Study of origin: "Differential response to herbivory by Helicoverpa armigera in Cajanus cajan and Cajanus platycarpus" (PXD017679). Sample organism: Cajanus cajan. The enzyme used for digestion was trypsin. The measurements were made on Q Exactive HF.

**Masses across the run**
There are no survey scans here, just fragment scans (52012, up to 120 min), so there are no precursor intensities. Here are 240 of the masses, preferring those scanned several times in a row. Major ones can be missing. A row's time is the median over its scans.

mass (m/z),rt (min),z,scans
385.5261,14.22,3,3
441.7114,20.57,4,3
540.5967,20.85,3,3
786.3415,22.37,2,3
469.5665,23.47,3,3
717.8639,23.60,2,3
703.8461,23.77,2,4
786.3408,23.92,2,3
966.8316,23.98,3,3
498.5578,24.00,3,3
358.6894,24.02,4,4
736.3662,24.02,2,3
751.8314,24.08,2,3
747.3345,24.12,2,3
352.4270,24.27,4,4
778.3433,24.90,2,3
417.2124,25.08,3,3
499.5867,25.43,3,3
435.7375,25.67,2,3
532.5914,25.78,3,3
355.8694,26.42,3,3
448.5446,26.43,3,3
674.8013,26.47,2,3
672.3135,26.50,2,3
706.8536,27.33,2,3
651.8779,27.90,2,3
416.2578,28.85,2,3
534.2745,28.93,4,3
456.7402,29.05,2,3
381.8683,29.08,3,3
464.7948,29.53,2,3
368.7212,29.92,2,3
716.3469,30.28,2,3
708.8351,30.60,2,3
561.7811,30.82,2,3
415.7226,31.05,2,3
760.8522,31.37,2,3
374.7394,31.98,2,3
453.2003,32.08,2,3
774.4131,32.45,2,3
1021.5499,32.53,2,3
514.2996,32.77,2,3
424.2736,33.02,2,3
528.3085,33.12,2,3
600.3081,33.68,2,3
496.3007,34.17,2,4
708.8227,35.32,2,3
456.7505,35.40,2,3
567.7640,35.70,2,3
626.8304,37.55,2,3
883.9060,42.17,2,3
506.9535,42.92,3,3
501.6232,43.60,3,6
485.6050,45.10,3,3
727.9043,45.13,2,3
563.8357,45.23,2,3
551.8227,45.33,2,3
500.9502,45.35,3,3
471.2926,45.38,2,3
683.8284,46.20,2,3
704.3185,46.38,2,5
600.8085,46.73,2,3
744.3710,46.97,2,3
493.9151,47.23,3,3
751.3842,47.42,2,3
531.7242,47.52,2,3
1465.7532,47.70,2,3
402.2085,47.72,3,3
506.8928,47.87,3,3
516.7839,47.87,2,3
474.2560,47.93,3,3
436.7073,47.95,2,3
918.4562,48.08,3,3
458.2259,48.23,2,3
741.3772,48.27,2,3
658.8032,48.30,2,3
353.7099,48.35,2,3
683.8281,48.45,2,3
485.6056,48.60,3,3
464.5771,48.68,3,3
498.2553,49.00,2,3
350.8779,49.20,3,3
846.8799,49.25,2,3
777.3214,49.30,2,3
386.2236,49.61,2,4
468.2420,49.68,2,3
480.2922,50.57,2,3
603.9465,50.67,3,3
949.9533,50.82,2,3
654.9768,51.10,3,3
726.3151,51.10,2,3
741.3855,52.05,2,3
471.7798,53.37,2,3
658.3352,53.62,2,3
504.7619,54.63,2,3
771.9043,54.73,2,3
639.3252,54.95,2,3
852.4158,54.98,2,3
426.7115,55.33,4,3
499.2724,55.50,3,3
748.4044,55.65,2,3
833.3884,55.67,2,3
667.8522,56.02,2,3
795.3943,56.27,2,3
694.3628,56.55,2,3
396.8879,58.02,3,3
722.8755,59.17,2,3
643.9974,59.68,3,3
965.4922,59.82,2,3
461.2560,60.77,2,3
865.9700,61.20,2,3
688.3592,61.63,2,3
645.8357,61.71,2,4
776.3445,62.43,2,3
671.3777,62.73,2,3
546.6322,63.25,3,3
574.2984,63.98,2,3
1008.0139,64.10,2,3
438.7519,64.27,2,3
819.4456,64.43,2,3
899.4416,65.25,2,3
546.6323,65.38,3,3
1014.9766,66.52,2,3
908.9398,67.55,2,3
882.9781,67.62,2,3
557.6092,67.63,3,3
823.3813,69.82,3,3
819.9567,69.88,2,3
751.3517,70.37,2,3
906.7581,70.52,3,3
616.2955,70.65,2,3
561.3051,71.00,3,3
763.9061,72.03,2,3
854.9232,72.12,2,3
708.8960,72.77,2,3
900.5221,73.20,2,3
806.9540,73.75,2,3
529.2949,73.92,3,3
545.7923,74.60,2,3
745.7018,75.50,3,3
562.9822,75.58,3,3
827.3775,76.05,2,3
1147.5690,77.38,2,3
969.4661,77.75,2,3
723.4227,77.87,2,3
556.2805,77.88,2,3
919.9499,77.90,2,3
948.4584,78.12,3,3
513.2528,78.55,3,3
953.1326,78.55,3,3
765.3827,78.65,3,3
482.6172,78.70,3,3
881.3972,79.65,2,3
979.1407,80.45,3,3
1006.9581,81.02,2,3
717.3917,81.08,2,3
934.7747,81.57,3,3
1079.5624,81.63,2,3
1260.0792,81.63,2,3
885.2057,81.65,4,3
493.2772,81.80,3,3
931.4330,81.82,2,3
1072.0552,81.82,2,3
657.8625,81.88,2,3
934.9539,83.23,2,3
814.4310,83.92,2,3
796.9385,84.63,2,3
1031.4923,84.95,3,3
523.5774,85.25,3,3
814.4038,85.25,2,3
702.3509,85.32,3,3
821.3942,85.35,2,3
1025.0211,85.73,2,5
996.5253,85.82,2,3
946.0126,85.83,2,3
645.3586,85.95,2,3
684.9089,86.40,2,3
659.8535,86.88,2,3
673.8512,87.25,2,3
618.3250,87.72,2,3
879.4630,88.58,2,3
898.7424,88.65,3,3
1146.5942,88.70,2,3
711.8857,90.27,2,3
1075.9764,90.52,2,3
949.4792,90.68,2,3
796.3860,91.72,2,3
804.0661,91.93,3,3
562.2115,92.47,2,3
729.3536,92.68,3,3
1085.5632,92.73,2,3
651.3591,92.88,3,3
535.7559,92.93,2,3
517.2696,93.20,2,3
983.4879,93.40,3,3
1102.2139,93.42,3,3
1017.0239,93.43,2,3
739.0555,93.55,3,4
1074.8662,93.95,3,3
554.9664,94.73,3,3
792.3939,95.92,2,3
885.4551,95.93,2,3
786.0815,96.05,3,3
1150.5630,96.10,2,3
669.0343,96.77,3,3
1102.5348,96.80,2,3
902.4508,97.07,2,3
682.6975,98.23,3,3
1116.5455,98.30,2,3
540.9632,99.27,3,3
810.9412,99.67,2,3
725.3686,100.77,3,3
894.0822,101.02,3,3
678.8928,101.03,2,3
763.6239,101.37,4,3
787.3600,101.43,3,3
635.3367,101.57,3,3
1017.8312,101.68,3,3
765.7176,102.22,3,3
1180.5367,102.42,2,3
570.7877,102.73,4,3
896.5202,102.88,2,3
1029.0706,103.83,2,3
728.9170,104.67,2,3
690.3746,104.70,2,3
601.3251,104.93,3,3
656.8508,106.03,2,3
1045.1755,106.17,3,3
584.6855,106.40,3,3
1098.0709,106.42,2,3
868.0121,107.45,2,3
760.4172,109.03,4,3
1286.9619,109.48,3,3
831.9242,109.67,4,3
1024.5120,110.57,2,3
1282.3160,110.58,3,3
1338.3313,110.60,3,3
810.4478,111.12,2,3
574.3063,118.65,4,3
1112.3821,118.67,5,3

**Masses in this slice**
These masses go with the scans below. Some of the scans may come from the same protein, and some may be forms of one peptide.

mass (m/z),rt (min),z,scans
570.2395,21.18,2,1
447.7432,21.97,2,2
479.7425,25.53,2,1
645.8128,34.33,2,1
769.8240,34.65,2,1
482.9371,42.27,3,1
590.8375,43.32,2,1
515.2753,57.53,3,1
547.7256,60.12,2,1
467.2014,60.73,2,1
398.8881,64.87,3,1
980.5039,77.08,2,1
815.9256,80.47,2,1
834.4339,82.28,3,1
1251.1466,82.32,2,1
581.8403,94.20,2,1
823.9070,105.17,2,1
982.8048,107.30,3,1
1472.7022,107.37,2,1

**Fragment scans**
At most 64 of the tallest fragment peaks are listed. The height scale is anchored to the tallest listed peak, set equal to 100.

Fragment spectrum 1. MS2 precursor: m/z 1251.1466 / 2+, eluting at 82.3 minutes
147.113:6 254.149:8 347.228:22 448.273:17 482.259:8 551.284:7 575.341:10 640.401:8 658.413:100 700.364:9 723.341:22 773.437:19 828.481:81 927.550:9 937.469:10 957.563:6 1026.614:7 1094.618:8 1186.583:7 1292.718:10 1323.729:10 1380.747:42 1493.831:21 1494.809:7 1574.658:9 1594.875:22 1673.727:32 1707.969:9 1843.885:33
Annotation: 147.11 is y1 +K; 347.23 is y3 +TV; 448.27 is y4 +T; 658.41 is y6 +PL; 773.44 is y7 +D; 957.56 is y9 +AL; 1094.62 is y10 +H; 1323.73 is y12 +TQ; 1380.75 is y13 +G; 1493.83 is y14 +L; 1594.88 is y15 +T; 1707.97 is y16 +L; 1843.89 is b17; 640.40 is y6-H2O
Possible peptides:
* FSTNENTLTLGTQHALDPLTTVK (confidence 0.99)
Protein: Outer plastidial membrane protein porin (KK1_028397, A0A151S561)

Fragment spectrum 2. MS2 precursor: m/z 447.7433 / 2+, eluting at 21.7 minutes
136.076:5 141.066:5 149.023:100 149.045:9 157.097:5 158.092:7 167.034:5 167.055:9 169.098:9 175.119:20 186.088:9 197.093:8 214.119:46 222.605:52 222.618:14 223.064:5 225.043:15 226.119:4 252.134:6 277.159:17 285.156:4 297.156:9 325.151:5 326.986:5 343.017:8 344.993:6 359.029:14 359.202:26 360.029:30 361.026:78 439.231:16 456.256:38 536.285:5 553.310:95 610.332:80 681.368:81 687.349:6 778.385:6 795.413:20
Annotation: 175.12 is y1 +R; 359.20 is y3 +PS; 456.26 is y4 +P; 553.31 is y5 +P; 277.16 is y5++; 610.33 is y6 +G; 681.37 is y7 +A; 795.41 is y8 +N; 214.12 is b2 +VN; 285.16 is b3 +A; 439.23 is b5 +GP; 536.29 is b6 +P; 158.09 is y1-NH3; 297.16 is y6-NH3++; 778.39 is y8-NH3; 197.09 is b2-NH3; 325.15 is b4-NH3; 186.09 is int. NA; 226.12 is int. AGP; 252.13 is int. GPP
Possible peptides:
* VNAGPPPSR (confidence 0.99)
Protein: RRM domain-containing protein (KK1_036683, A0A151RH12)

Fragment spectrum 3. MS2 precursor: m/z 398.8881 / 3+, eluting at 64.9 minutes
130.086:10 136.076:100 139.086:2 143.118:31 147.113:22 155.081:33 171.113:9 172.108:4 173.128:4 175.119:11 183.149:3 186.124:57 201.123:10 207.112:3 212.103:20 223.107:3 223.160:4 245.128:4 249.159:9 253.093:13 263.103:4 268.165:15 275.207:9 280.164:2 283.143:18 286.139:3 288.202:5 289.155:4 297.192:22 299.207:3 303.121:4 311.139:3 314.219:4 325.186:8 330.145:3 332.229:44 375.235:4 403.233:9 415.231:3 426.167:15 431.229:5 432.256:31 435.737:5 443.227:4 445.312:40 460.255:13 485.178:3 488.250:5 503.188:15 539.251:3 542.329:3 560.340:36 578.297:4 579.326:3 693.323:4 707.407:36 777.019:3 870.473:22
Annotation: 147.11 is y1 +K; 275.21 is y2 +K; 332.23 is y3 +G; 445.31 is y4 +I; 223.16 is y4++; 560.34 is y5 +D; 707.41 is y6 +F; 870.47 is y7 +Y; 435.74 is y7++; 155.08 is b2 +GP; 212.10 is b3 +G; 325.19 is b4 +L; 488.25 is b5 +Y; 130.09 is y1-NH3; 314.22 is y3-H2O; 542.33 is y5-H2O; 297.19 is a4; 460.26 is a5; 143.12 is int. GL-CO; 171.11 is int. GL; 186.12 is int. GK; 263.10 is int. FD; 268.17 is int. PGL; 283.14 is int. YF-CO; 286.14 is int. DIG; 299.21 is int. IGK; 311.14 is int. YF; 426.17 is int. YFD; 431.23 is int. PGLY; 539.25 is int. LYFD; 578.30 is int. PGLYF; 693.32 is int. PGLYFD; 136.08 is imm(Y)
Possible peptides:
* GPGLYFDIGKK (confidence 0.99)
Protein: Outer plastidial membrane protein porin (KK1_028397, A0A151S561)
Apparently also in the isolation window: SYHDLFGSIR (3+), giving 175.12 is y1; 288.20 is y2; 375.24 is y3; 432.26 is y4; 503.19 is b4; 579.33 is y5

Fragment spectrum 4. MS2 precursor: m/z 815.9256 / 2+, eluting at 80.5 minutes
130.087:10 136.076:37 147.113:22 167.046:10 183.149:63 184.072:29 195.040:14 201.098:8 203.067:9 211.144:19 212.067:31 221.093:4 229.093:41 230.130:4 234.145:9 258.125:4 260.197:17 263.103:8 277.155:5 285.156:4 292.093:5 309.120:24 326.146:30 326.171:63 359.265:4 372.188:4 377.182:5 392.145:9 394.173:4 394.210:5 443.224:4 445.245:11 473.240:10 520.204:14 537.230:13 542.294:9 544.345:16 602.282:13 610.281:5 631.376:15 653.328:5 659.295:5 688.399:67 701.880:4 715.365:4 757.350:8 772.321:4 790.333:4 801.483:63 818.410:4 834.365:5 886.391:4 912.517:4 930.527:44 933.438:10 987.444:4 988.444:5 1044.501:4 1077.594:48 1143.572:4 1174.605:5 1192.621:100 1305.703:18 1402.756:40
Annotation: 147.11 is y1 +K; 260.20 is y2 +I; 359.27 is y3 +V; 544.35 is y5 +GQ; 631.38 is y6 +S; 688.40 is y7 +G; 801.48 is y8 +L; 930.53 is y9 +E; 1077.59 is y10 +F; 1192.62 is y11 +D; 1305.70 is y12 +I; 1402.76 is y13 +P; 701.88 is y13++; 229.09 is b2 +NN; 326.15 is b3 +P; 130.09 is y1-NH3; 912.52 is y9-H2O; 1174.61 is y11-H2O; 212.07 is b2-NH3; 309.12 is b3-NH3; 537.23 is b5-NH3; 201.10 is a2; 183.15 is int. PI-CO; 211.14 is int. PI; 263.10 is int. DF; 285.16 is int. GQV; 326.17 is int. PID; 372.19 is int. SGQV; 392.15 is int. DFE; 473.24 is int. PIDF; 602.28 is int. PIDFE; 715.37 is int. PIDFEL
Possible peptides:
* NNPIDFELGSGQVIK (confidence 0.99)
Protein: peptidylprolyl isomerase (KK1_022939, A0A151T0F5)
Apparently also in the isolation window: AWYHTMVSDSDYTEFDNFSK (3+), giving 234.15 is y2; 258.13 is b2; 610.28 is y5; 659.30 is b5; 757.35 is y6; 790.33 is b6; 886.39 is y7; 987.44 is y8

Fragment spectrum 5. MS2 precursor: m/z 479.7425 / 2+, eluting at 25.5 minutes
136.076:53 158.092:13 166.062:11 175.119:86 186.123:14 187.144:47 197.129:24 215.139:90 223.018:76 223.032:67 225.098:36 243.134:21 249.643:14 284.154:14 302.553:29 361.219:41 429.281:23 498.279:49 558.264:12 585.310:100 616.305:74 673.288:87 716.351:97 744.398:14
Annotation: 175.12 is y1 +R; 361.22 is y3 +SV; 498.28 is y4 +H; 249.64 is y4++; 585.31 is y5 +S; 716.35 is y6 +M; 243.13 is b2 +EL; 158.09 is y1-NH3; 284.15 is y5-H2O++; 215.14 is a2; 225.10 is int. SH
Possible peptides:
* ELMSHSVR (confidence 0.99)
Protein: Protein phosphatase (KK1_040932, A0A151R5H6)

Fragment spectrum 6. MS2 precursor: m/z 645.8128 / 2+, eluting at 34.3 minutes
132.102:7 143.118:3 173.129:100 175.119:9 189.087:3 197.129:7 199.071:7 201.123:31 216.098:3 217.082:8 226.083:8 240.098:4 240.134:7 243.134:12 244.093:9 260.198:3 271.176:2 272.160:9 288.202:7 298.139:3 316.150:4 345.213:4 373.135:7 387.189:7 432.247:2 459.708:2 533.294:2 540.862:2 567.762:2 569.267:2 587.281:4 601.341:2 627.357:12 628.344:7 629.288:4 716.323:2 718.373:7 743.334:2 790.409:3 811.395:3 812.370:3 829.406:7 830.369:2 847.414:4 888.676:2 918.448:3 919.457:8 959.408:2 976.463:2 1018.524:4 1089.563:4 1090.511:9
Annotation: 132.10 is y1 +L; 718.37 is y6; 847.41 is y7 +E; 976.46 is y8 +E; 1090.51 is y9 +N; 201.12 is b2 +SL; 829.41 is b7; 243.13 is y2-H2O; 298.14 is b3-NH3; 811.40 is b7-H2O; 173.13 is a2; 189.09 is int. SE-CO; 199.07 is int. SE-H2O; 216.10 is int. NE-CO; 217.08 is int. SE; 226.08 is int. NE-H2O; 244.09 is int. NE; 373.14 is int. NEE; 387.19 is int. EEK
Possible peptides:
* SLNEEKQNSEL (confidence 0.95)
Protein: peptidylprolyl isomerase (KK1_022939, A0A151T0F5)

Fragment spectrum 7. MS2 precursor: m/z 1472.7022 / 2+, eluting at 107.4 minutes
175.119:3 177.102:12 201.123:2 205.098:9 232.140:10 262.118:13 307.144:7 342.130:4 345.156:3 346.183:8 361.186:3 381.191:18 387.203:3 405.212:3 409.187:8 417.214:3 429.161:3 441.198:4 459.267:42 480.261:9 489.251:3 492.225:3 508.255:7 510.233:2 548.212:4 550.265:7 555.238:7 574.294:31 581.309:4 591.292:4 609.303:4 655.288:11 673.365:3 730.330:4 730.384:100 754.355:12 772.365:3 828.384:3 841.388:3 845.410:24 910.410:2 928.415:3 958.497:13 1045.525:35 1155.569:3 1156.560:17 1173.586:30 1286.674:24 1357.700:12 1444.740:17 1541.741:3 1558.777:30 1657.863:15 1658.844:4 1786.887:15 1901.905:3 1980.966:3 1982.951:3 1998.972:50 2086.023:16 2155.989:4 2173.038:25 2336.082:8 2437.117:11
Annotation: 175.12 is y1 +R; 232.14 is y2 +G; 346.18 is y3 +N; 459.27 is y4 +L; 574.29 is y5 +D; 673.37 is y6 +V; 730.38 is y7 +G; 845.41 is y8 +D; 958.50 is y9 +L; 1045.53 is y10 +S; 1173.59 is y11 +Q; 1286.67 is y12 +I; 1357.70 is y13 +A; 1444.74 is y14 +S; 1558.78 is y15 +N; 1657.86 is y16 +V; 1786.89 is y17 +E; 1901.91 is y18 +D; 1998.97 is y19 +P; 2086.02 is y20 +S; 2173.04 is y21 +S; 2336.08 is y22 +Y; 205.10 is b2 +GF; 262.12 is b3 +G; 409.19 is b4 +F; 508.26 is b5 +V; 609.30 is b6 +T; 772.37 is b7 +Y; 828.38 is y8-NH3; 1155.57 is y11-H2O; 1156.56 is y11-NH3; 1541.74 is y15-NH3; 1980.97 is y19-H2O; 2155.99 is y21-NH3; 591.29 is b6-H2O; 754.36 is b7-H2O; 841.39 is b8-H2O; 928.42 is b9-H2O; 177.10 is a2; 381.19 is a4; 480.26 is a5; 581.31 is a6; 201.12 is int. VT; 342.13 is int. PDE; 405.21 is int. GFVT; 429.16 is int. SPDE; 441.20 is int. PDEV; 555.24 is int. PDEVN
Possible peptides:
* GFGFVTYSSPDEVNSAIQSLDGVDLNGR (confidence 0.99)
Protein: RRM domain-containing protein (KK1_036683, A0A151RH12)

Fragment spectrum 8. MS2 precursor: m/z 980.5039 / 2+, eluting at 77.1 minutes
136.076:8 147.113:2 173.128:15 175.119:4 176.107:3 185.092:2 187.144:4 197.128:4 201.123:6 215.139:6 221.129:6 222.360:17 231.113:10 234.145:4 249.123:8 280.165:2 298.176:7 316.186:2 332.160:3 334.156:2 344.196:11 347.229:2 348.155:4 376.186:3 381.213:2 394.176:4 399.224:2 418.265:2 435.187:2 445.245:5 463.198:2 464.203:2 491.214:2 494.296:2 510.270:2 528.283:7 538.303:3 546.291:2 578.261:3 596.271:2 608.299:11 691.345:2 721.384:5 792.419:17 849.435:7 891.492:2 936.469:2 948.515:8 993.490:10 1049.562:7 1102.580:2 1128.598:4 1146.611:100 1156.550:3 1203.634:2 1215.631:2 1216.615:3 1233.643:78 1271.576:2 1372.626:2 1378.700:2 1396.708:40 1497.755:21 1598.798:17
Annotation: 175.12 is y1 +R; 608.30 is y6; 721.38 is y7 +I; 792.42 is y8 +A; 891.49 is y9 +V; 948.52 is y10 +G; 1049.56 is y11 +T; 1146.61 is y12 +P; 1233.64 is y13 +S; 1396.71 is y14 +Y; 1497.76 is y15 +T; 1598.80 is y16 +T; 249.12 is b2 +FT; 1128.60 is y12-H2O; 1215.63 is y13-H2O; 1216.62 is y13-NH3; 1378.70 is y14-H2O; 231.11 is b2-H2O; 344.20 is b3-H2O; 445.25 is b4-H2O; 546.29 is b5-H2O; 221.13 is a2; 185.09 is int. SP; 187.14 is int. TI-CO; 197.13 is int. TI-H2O; 215.14 is int. TI; 298.18 is int. TIT-H2O; 316.19 is int. TIT; 348.16 is int. YSP; 136.08 is imm(Y)
Possible peptides:
* FTITTYSPTGVAITSSGTR (confidence 0.99)
Protein: Outer plastidial membrane protein porin (KK1_028397, A0A151S561)

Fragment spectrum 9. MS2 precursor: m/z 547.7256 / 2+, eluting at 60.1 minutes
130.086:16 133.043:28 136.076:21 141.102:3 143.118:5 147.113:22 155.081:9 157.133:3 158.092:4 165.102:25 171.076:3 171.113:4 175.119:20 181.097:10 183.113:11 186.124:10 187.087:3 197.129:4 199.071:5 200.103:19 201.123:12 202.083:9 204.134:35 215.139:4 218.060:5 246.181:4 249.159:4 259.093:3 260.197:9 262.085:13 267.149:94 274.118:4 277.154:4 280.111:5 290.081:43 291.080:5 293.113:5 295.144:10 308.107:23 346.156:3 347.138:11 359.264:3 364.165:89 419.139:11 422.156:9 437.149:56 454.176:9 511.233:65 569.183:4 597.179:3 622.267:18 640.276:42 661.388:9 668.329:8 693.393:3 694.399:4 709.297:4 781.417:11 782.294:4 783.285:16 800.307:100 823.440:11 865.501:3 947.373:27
Annotation: 147.11 is y1 +K; 204.13 is y2 +G; 364.17 is y3 +C(+57.02); 511.23 is y4 +F; 640.28 is y5 +E; 800.31 is y6 +C(+57.02); 947.37 is y7 +F; 295.14 is b2 +FF; 130.09 is y1-NH3; 186.12 is y2-H2O; 346.16 is y3-H2O; 347.14 is y3-NH3; 622.27 is y5-H2O; 782.29 is y6-H2O; 783.29 is y6-NH3; 267.15 is a2; 218.06 is int. C(+57.02)G; 262.09 is int. C(+57.02)E-CO; 280.11 is int. FC(+57.02)-CO; 290.08 is int. C(+57.02)E; 308.11 is int. FC(+57.02); 419.14 is int. FC(+57.02)E-H2O; 437.15 is int. FC(+57.02)E; 597.18 is int. C(+57.02)EFC(+57.02); 133.04 is imm(C(cam))
Possible peptides:
* FFC(+57.02)EFC(+57.02)GK (confidence 0.99)
Protein: 60S ribosomal protein L37a (KK1_013424, A0A151TJ95)

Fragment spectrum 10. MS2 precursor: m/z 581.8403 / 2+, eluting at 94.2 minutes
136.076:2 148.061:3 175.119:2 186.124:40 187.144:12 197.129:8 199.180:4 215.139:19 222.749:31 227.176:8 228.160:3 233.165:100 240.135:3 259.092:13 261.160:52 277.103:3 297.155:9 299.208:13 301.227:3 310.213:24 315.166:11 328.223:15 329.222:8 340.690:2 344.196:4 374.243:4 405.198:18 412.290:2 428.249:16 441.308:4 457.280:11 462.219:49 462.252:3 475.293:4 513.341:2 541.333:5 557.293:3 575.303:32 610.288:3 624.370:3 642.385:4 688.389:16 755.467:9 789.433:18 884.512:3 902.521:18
Annotation: 148.06 is y1 +E; 277.10 is y2 +E; 405.20 is y3 +K; 462.22 is y4 +G; 575.30 is y5 +L; 688.39 is y6 +L; 789.43 is y7 +T; 902.52 is y8 +L; 261.16 is b2 +FL; 374.24 is b3 +L; 475.29 is b4 +T; 259.09 is y2-H2O; 557.29 is y5-H2O; 884.51 is y8-H2O; 457.28 is b4-H2O; 233.17 is a2; 186.12 is int. GK; 187.14 is int. LT-CO; 197.13 is int. LT-H2O; 199.18 is int. LL-CO; 215.14 is int. LT; 227.18 is int. LL; 297.16 is int. GKE-H2O; 299.21 is int. LGK; 310.21 is int. LLT-H2O; 315.17 is int. GKE; 328.22 is int. LLT; 412.29 is int. LLGK; 428.25 is int. LGKE; 441.31 is int. LLTL
Possible peptides:
* FLLTLLGKEE (confidence 0.99)
Protein: Annexin (KK1_022722, A0A151TPX1)

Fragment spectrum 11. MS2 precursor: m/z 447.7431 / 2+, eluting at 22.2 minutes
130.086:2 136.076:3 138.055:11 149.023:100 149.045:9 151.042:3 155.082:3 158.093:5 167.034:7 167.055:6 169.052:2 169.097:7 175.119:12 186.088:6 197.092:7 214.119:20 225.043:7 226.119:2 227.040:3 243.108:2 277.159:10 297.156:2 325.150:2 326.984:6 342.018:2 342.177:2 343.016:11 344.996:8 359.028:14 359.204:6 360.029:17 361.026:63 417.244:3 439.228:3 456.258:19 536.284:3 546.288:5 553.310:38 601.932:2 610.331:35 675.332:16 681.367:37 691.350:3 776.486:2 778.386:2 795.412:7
The same precursor as scan 2. Shared peaks include scan 2's y1, y3, y4, y5, y5++, y6, y7 and y8.
Annotation: 175.12 is y1 +R; 359.20 is y3 +PS; 456.26 is y4 +P; 553.31 is y5 +P; 277.16 is y5++; 610.33 is y6 +G; 681.37 is y7 +A; 795.41 is y8 +N; 214.12 is b2 +VN; 342.18 is b4 +AG; 439.23 is b5 +P; 536.28 is b6 +P; 158.09 is y1-NH3; 297.16 is y6-NH3++; 778.39 is y8-NH3; 197.09 is b2-NH3; 325.15 is b4-NH3; 226.12 is int. AGP; 243.11 is int. NAG
Possible peptides:
* VNAGPPPSR (confidence 0.99)
Protein: RRM domain-containing protein (KK1_036683, A0A151RH12)

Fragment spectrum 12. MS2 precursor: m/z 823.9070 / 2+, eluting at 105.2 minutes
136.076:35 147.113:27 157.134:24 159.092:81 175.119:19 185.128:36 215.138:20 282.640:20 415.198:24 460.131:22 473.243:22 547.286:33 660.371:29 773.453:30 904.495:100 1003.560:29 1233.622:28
Annotation: 147.11 is y1 +K; 547.29 is y4 +DWV; 660.37 is y5 +L; 773.45 is y6 +L; 904.50 is y7 +M; 1003.56 is y8 +V; 1233.62 is y10 +DD; 185.13 is b2 +LA; 157.13 is a2; 415.20 is int. LDW; 460.13 is int. NDDD; 473.24 is int. MLLD; 159.09 is imm(W)
Possible peptides:
* LANDDDVMLLDWVK (confidence 0.99)
Protein: non-specific serine/threonine protein kinase (KK1_023550, A0A151T250)

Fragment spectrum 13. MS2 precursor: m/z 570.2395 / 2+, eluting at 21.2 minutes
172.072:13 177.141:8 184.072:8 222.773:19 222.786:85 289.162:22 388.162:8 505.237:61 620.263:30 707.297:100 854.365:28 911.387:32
Annotation: 289.16 is y2 +NR; 505.24 is y4 +SE; 620.26 is y5 +D; 707.30 is y6 +S; 854.37 is y7 +F; 911.39 is y8 +G; 172.07 is b3 +GGG
Possible peptides:
* GGGGGFSDSENR (confidence 0.99)
Protein: RRM domain-containing protein (KK1_036683, A0A151RH12)

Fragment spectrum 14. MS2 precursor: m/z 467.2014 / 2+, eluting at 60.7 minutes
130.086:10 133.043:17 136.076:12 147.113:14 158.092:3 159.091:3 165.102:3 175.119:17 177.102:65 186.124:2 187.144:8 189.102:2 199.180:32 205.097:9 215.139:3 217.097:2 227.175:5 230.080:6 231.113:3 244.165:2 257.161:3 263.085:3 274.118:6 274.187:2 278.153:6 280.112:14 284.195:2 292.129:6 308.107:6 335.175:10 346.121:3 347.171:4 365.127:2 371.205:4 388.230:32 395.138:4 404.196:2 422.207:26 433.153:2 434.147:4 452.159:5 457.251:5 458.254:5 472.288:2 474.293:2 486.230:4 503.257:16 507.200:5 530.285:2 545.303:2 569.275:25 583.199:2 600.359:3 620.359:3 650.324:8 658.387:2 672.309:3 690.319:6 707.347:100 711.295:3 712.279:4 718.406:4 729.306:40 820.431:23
Annotation: 147.11 is y1 +K; 278.15 is y2 +M; 335.18 is y3 +G; 422.21 is y4 +S; 569.28 is y5 +F; 729.31 is y6 +C(+57.02); 205.10 is b2 +GF; 365.13 is b3 +C(+57.02); 130.09 is y1-NH3; 404.20 is y4-H2O; 711.30 is y6-H2O; 712.28 is y6-NH3; 177.10 is a2; 274.12 is int. FSG-H2O; 292.13 is int. FSG; 395.14 is int. C(+57.02)FS; 452.16 is int. C(+57.02)FSG; 133.04 is imm(C(cam))
Possible peptides:
* GFC(+57.02)FSGMK (confidence 0.99)
Protein: Lamin-like protein (KK1_038366, A0A151RCA2)
Apparently also in the isolation window: IIGFDNVR (2+), giving 175.12 is y1; 227.18 is b2; 274.19 is y2; 284.20 is b3; 388.23 is y3; 503.26 is y4; 650.32 is y5; 707.35 is y6; 820.43 is y7

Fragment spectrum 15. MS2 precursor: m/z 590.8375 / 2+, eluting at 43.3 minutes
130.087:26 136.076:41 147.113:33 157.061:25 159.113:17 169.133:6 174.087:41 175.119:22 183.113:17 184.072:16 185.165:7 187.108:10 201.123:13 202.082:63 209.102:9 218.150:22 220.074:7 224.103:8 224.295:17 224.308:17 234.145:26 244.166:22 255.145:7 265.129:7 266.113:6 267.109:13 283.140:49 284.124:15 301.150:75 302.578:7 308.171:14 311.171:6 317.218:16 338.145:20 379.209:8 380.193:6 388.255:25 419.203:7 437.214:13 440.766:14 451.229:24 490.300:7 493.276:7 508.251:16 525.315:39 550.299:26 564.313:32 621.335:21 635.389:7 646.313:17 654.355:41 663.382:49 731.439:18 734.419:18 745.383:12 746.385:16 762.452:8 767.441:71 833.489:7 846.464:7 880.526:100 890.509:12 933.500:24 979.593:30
Annotation: 147.11 is y1 +K; 218.15 is y2 +A; 317.22 is y3 +V; 388.26 is y4 +A; 525.32 is y5 +H; 654.36 is y6 +E; 767.44 is y7 +L; 880.53 is y8 +L; 440.77 is y8++; 979.59 is y9 +V; 490.30 is y9++; 202.08 is b2 +NS; 301.15 is b3 +V; 130.09 is y1-NH3; 201.12 is y2-NH3; 184.07 is b2-H2O; 283.14 is b3-H2O; 284.12 is b3-NH3; 174.09 is a2; 159.11 is int. SV-CO; 187.11 is int. SV; 209.10 is int. HA; 267.11 is int. EH; 308.17 is int. HAV; 338.15 is int. EHA; 379.21 is int. HAVA; 380.19 is int. LEH; 437.21 is int. EHAV; 451.23 is int. LEHA; 493.28 is int. LLEH
Possible peptides:
* NSVLLEHAVAK (confidence 0.99)
Protein: Annexin (KK1_022722, A0A151TPX1)

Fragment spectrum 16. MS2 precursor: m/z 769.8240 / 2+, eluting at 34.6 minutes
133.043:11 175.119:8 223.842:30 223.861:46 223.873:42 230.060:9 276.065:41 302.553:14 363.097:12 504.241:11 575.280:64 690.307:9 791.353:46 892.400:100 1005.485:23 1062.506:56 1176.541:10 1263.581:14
Annotation: 175.12 is y1 +R; 504.24 is y4 +AEE; 575.28 is y5 +A; 690.31 is y6 +D; 791.35 is y7 +T; 892.40 is y8 +T; 1005.49 is y9 +L; 1062.51 is y10 +G; 1176.54 is y11 +N; 1263.58 is y12 +S; 276.07 is b2 +C(+57.02)D; 363.10 is b3 +S; 133.04 is a1
Possible peptides:
* C(+57.02)DSNGLTTDAAEER (confidence 0.99)
Protein: Plasma membrane ATPase (KK1_038217, A0A151RD98)

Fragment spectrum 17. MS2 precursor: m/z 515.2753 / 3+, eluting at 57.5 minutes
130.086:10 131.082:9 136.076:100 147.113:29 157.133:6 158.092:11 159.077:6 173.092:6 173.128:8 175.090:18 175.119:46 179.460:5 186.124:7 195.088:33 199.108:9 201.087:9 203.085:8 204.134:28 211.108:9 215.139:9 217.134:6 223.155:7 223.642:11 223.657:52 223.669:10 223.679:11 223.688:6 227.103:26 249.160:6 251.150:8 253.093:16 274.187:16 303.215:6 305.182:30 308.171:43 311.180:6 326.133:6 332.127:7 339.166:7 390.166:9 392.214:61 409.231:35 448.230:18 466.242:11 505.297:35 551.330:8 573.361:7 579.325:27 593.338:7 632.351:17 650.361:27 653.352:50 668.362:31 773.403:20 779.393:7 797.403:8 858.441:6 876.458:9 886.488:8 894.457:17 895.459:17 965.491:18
Annotation: 147.11 is y1 +K; 204.13 is y2 +G; 305.18 is y3 +T; 392.21 is y4 +S; 505.30 is y5 +L; 668.36 is y6 +Y; 797.40 is y7 +E; 894.46 is y8 +P; 965.49 is y9 +A; 159.08 is b2 +GT; 466.24 is b5 +IGH; 579.33 is b6 +I; 650.36 is b7 +A; 876.46 is b9 +PE; 130.09 is y1-NH3; 186.12 is y2-H2O; 779.39 is y7-H2O; 448.23 is b5-H2O; 632.35 is b7-H2O; 858.44 is b9-H2O; 131.08 is a2; 551.33 is a6; 195.09 is int. GH; 199.11 is int. PE-CO; 215.14 is int. TI; 223.16 is int. HI-CO; 227.10 is int. PE; 251.15 is int. HI; 308.17 is int. IGH; 390.17 is int. PEY; 136.08 is imm(Y); 895.46 is y8 M+1
Possible peptides:
* GTIGHIAPEYLSTGK (confidence 0.99)
Protein: non-specific serine/threonine protein kinase (KK1_023550, A0A151T250)

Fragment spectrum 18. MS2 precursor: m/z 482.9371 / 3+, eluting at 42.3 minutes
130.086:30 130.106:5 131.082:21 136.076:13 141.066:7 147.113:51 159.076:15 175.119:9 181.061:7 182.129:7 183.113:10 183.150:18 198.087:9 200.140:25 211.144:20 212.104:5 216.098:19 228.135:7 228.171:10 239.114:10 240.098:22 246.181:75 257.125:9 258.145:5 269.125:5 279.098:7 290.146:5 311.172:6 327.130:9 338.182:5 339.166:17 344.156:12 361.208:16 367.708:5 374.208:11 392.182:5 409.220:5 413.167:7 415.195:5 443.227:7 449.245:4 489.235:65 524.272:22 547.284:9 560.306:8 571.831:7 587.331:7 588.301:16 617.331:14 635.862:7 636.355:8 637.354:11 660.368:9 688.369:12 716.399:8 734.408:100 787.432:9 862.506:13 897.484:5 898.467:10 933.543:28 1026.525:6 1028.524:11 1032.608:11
Annotation: none made
Possible peptides: no reliable match

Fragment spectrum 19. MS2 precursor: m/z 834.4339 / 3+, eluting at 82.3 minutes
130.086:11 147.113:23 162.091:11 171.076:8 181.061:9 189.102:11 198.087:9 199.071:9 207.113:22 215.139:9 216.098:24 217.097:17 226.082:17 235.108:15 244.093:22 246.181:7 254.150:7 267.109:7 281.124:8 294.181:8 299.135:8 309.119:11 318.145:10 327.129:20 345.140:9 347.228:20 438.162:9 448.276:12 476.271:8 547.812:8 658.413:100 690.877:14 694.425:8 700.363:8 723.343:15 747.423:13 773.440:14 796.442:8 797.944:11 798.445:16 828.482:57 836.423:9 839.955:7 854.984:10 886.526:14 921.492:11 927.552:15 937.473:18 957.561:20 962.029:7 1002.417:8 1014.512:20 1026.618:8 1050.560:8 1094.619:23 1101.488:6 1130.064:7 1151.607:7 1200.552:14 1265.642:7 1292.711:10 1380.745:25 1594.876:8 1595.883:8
The same neutral mass as scan 1, at another charge and at about the same time. Recurring here: that scan's y3, y4, y6, y7, y9, y10, y13 and y15.
Annotation: 147.11 is y1 +K; 246.18 is y2 +V; 347.23 is y3 +T; 448.28 is y4 +T; 658.41 is y6 +PL; 773.44 is y7 +D; 886.53 is y8 +L; 957.56 is y9 +A; 1094.62 is y10 +H; 547.81 is y10++; 1380.75 is y13 +GTQ; 690.88 is y13++; 747.42 is y14++ +L; 1594.88 is y15 +T; 797.94 is y15++; 962.03 is y18++ +NTL; 235.11 is b2 +FS; 130.09 is y1-NH3; 217.10 is b2-H2O; 318.15 is b3-H2O; 207.11 is a2; 198.09 is int. TN-H2O; 215.14 is int. TL; 216.10 is int. TN; 226.08 is int. NE-H2O; 244.09 is int. NE; 327.13 is int. TNE-H2O; 345.14 is int. TNE; 798.45 is y15++ M+1; 1595.88 is y15 M+1
Possible peptides:
* FSTNENTLTLGTQHALDPLTTVK (confidence 0.99)
Protein: Outer plastidial membrane protein porin (KK1_028397, A0A151S561)

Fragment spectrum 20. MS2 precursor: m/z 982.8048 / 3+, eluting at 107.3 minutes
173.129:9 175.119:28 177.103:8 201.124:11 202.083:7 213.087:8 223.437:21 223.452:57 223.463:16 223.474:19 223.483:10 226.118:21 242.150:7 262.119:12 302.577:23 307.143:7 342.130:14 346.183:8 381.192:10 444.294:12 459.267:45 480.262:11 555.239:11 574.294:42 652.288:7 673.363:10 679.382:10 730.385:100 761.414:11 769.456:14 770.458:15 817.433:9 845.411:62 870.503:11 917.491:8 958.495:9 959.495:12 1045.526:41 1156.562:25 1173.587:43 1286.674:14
Annotation: 175.12 is y1 +R; 346.18 is y3 +NG; 459.27 is y4 +L; 574.29 is y5 +D; 673.36 is y6 +V; 730.39 is y7 +G; 845.41 is y8 +D; 958.50 is y9 +L; 1045.53 is y10 +S; 1173.59 is y11 +Q; 1286.67 is y12 +I; 262.12 is b3 +GFG; 1156.56 is y11-NH3; 177.10 is a2; 173.13 is int. VT-CO; 201.12 is int. VT; 202.08 is int. NS; 213.09 is int. PD; 242.15 is int. IQ; 342.13 is int. PDE; 555.24 is int. PDEVN; 959.50 is y9 M+1
Possible peptides:
* GFGFVTYSSPDEVNSAIQSLDGVDLNGR with an M+2 precursor (confidence 0.90)
Protein: RRM domain-containing protein (KK1_036683, A0A151RH12)

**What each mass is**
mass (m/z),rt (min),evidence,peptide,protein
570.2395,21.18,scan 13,GGGGGFSDSENR,RRM domain-containing protein (A0A151RH12)
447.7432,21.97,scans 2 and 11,VNAGPPPSR,RRM domain-containing protein (A0A151RH12)
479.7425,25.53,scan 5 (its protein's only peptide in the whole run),ELMSHSVR,Protein phosphatase (A0A151R5H6) (rests on one peptide)
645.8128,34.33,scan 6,SLNEEKQNSEL,peptidylprolyl isomerase (A0A151T0F5)
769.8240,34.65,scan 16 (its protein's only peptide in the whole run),C(+57.02)DSNGLTTDAAEER,Plasma membrane ATPase (A0A151RD98) (rests on one peptide)
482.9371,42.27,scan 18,no label,-
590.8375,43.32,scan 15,NSVLLEHAVAK,Annexin (A0A151TPX1)
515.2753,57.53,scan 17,GTIGHIAPEYLSTGK,non-specific serine/threonine protein kinase (A0A151T250)
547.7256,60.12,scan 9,FFC(+57.02)EFC(+57.02)GK,60S ribosomal protein L37a (A0A151TJ95)
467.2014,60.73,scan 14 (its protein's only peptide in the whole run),GFC(+57.02)FSGMK,Lamin-like protein (A0A151RCA2) (rests on one peptide)
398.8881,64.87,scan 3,GPGLYFDIGKK,Outer plastidial membrane protein porin (A0A151S561)
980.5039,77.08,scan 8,FTITTYSPTGVAITSSGTR,Outer plastidial membrane protein porin (A0A151S561)
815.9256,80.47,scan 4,NNPIDFELGSGQVIK,peptidylprolyl isomerase (A0A151T0F5)
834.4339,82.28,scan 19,FSTNENTLTLGTQHALDPLTTVK,Outer plastidial membrane protein porin (A0A151S561)
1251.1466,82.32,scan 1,FSTNENTLTLGTQHALDPLTTVK,Outer plastidial membrane protein porin (A0A151S561)
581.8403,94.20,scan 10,FLLTLLGKEE,Annexin (A0A151TPX1)
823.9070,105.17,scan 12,LANDDDVMLLDWVK,non-specific serine/threonine protein kinase (A0A151T250)
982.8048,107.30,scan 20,GFGFVTYSSPDEVNSAIQSLDGVDLNGR with an M+2 precursor,RRM domain-containing protein (A0A151RH12)
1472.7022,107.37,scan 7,GFGFVTYSSPDEVNSAIQSLDGVDLNGR,RRM domain-containing protein (A0A151RH12)

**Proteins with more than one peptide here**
- Scans 1, 3, 8 and 19: 3 peptides of Outer plastidial membrane protein porin (KK1_028397, A0A151S561). These scans cover residues 4-14, 29-47 and 206-228 of its 276 residues.
- Scans 2, 7, 11, 13 and 20: 3 peptides of RRM domain-containing protein (KK1_036683, A0A151RH12). These scans cover residues 163-171, 186-197 and 238-265 of its 279 residues.
- Scans 4 and 6: 2 peptides of peptidylprolyl isomerase (KK1_022939, A0A151T0F5). These scans cover residues 52-66 and 119-129 of its 129 residues.
- Scans 10 and 15: 2 peptides of Annexin (KK1_022722, A0A151TPX1). These scans cover residues 271-281 and 290-299 of its 299 residues.
- Scans 12 and 17: 2 peptides of non-specific serine/threonine protein kinase (KK1_023550, A0A151T250). These scans cover residues 431-445 and 474-487 of its 1549 residues.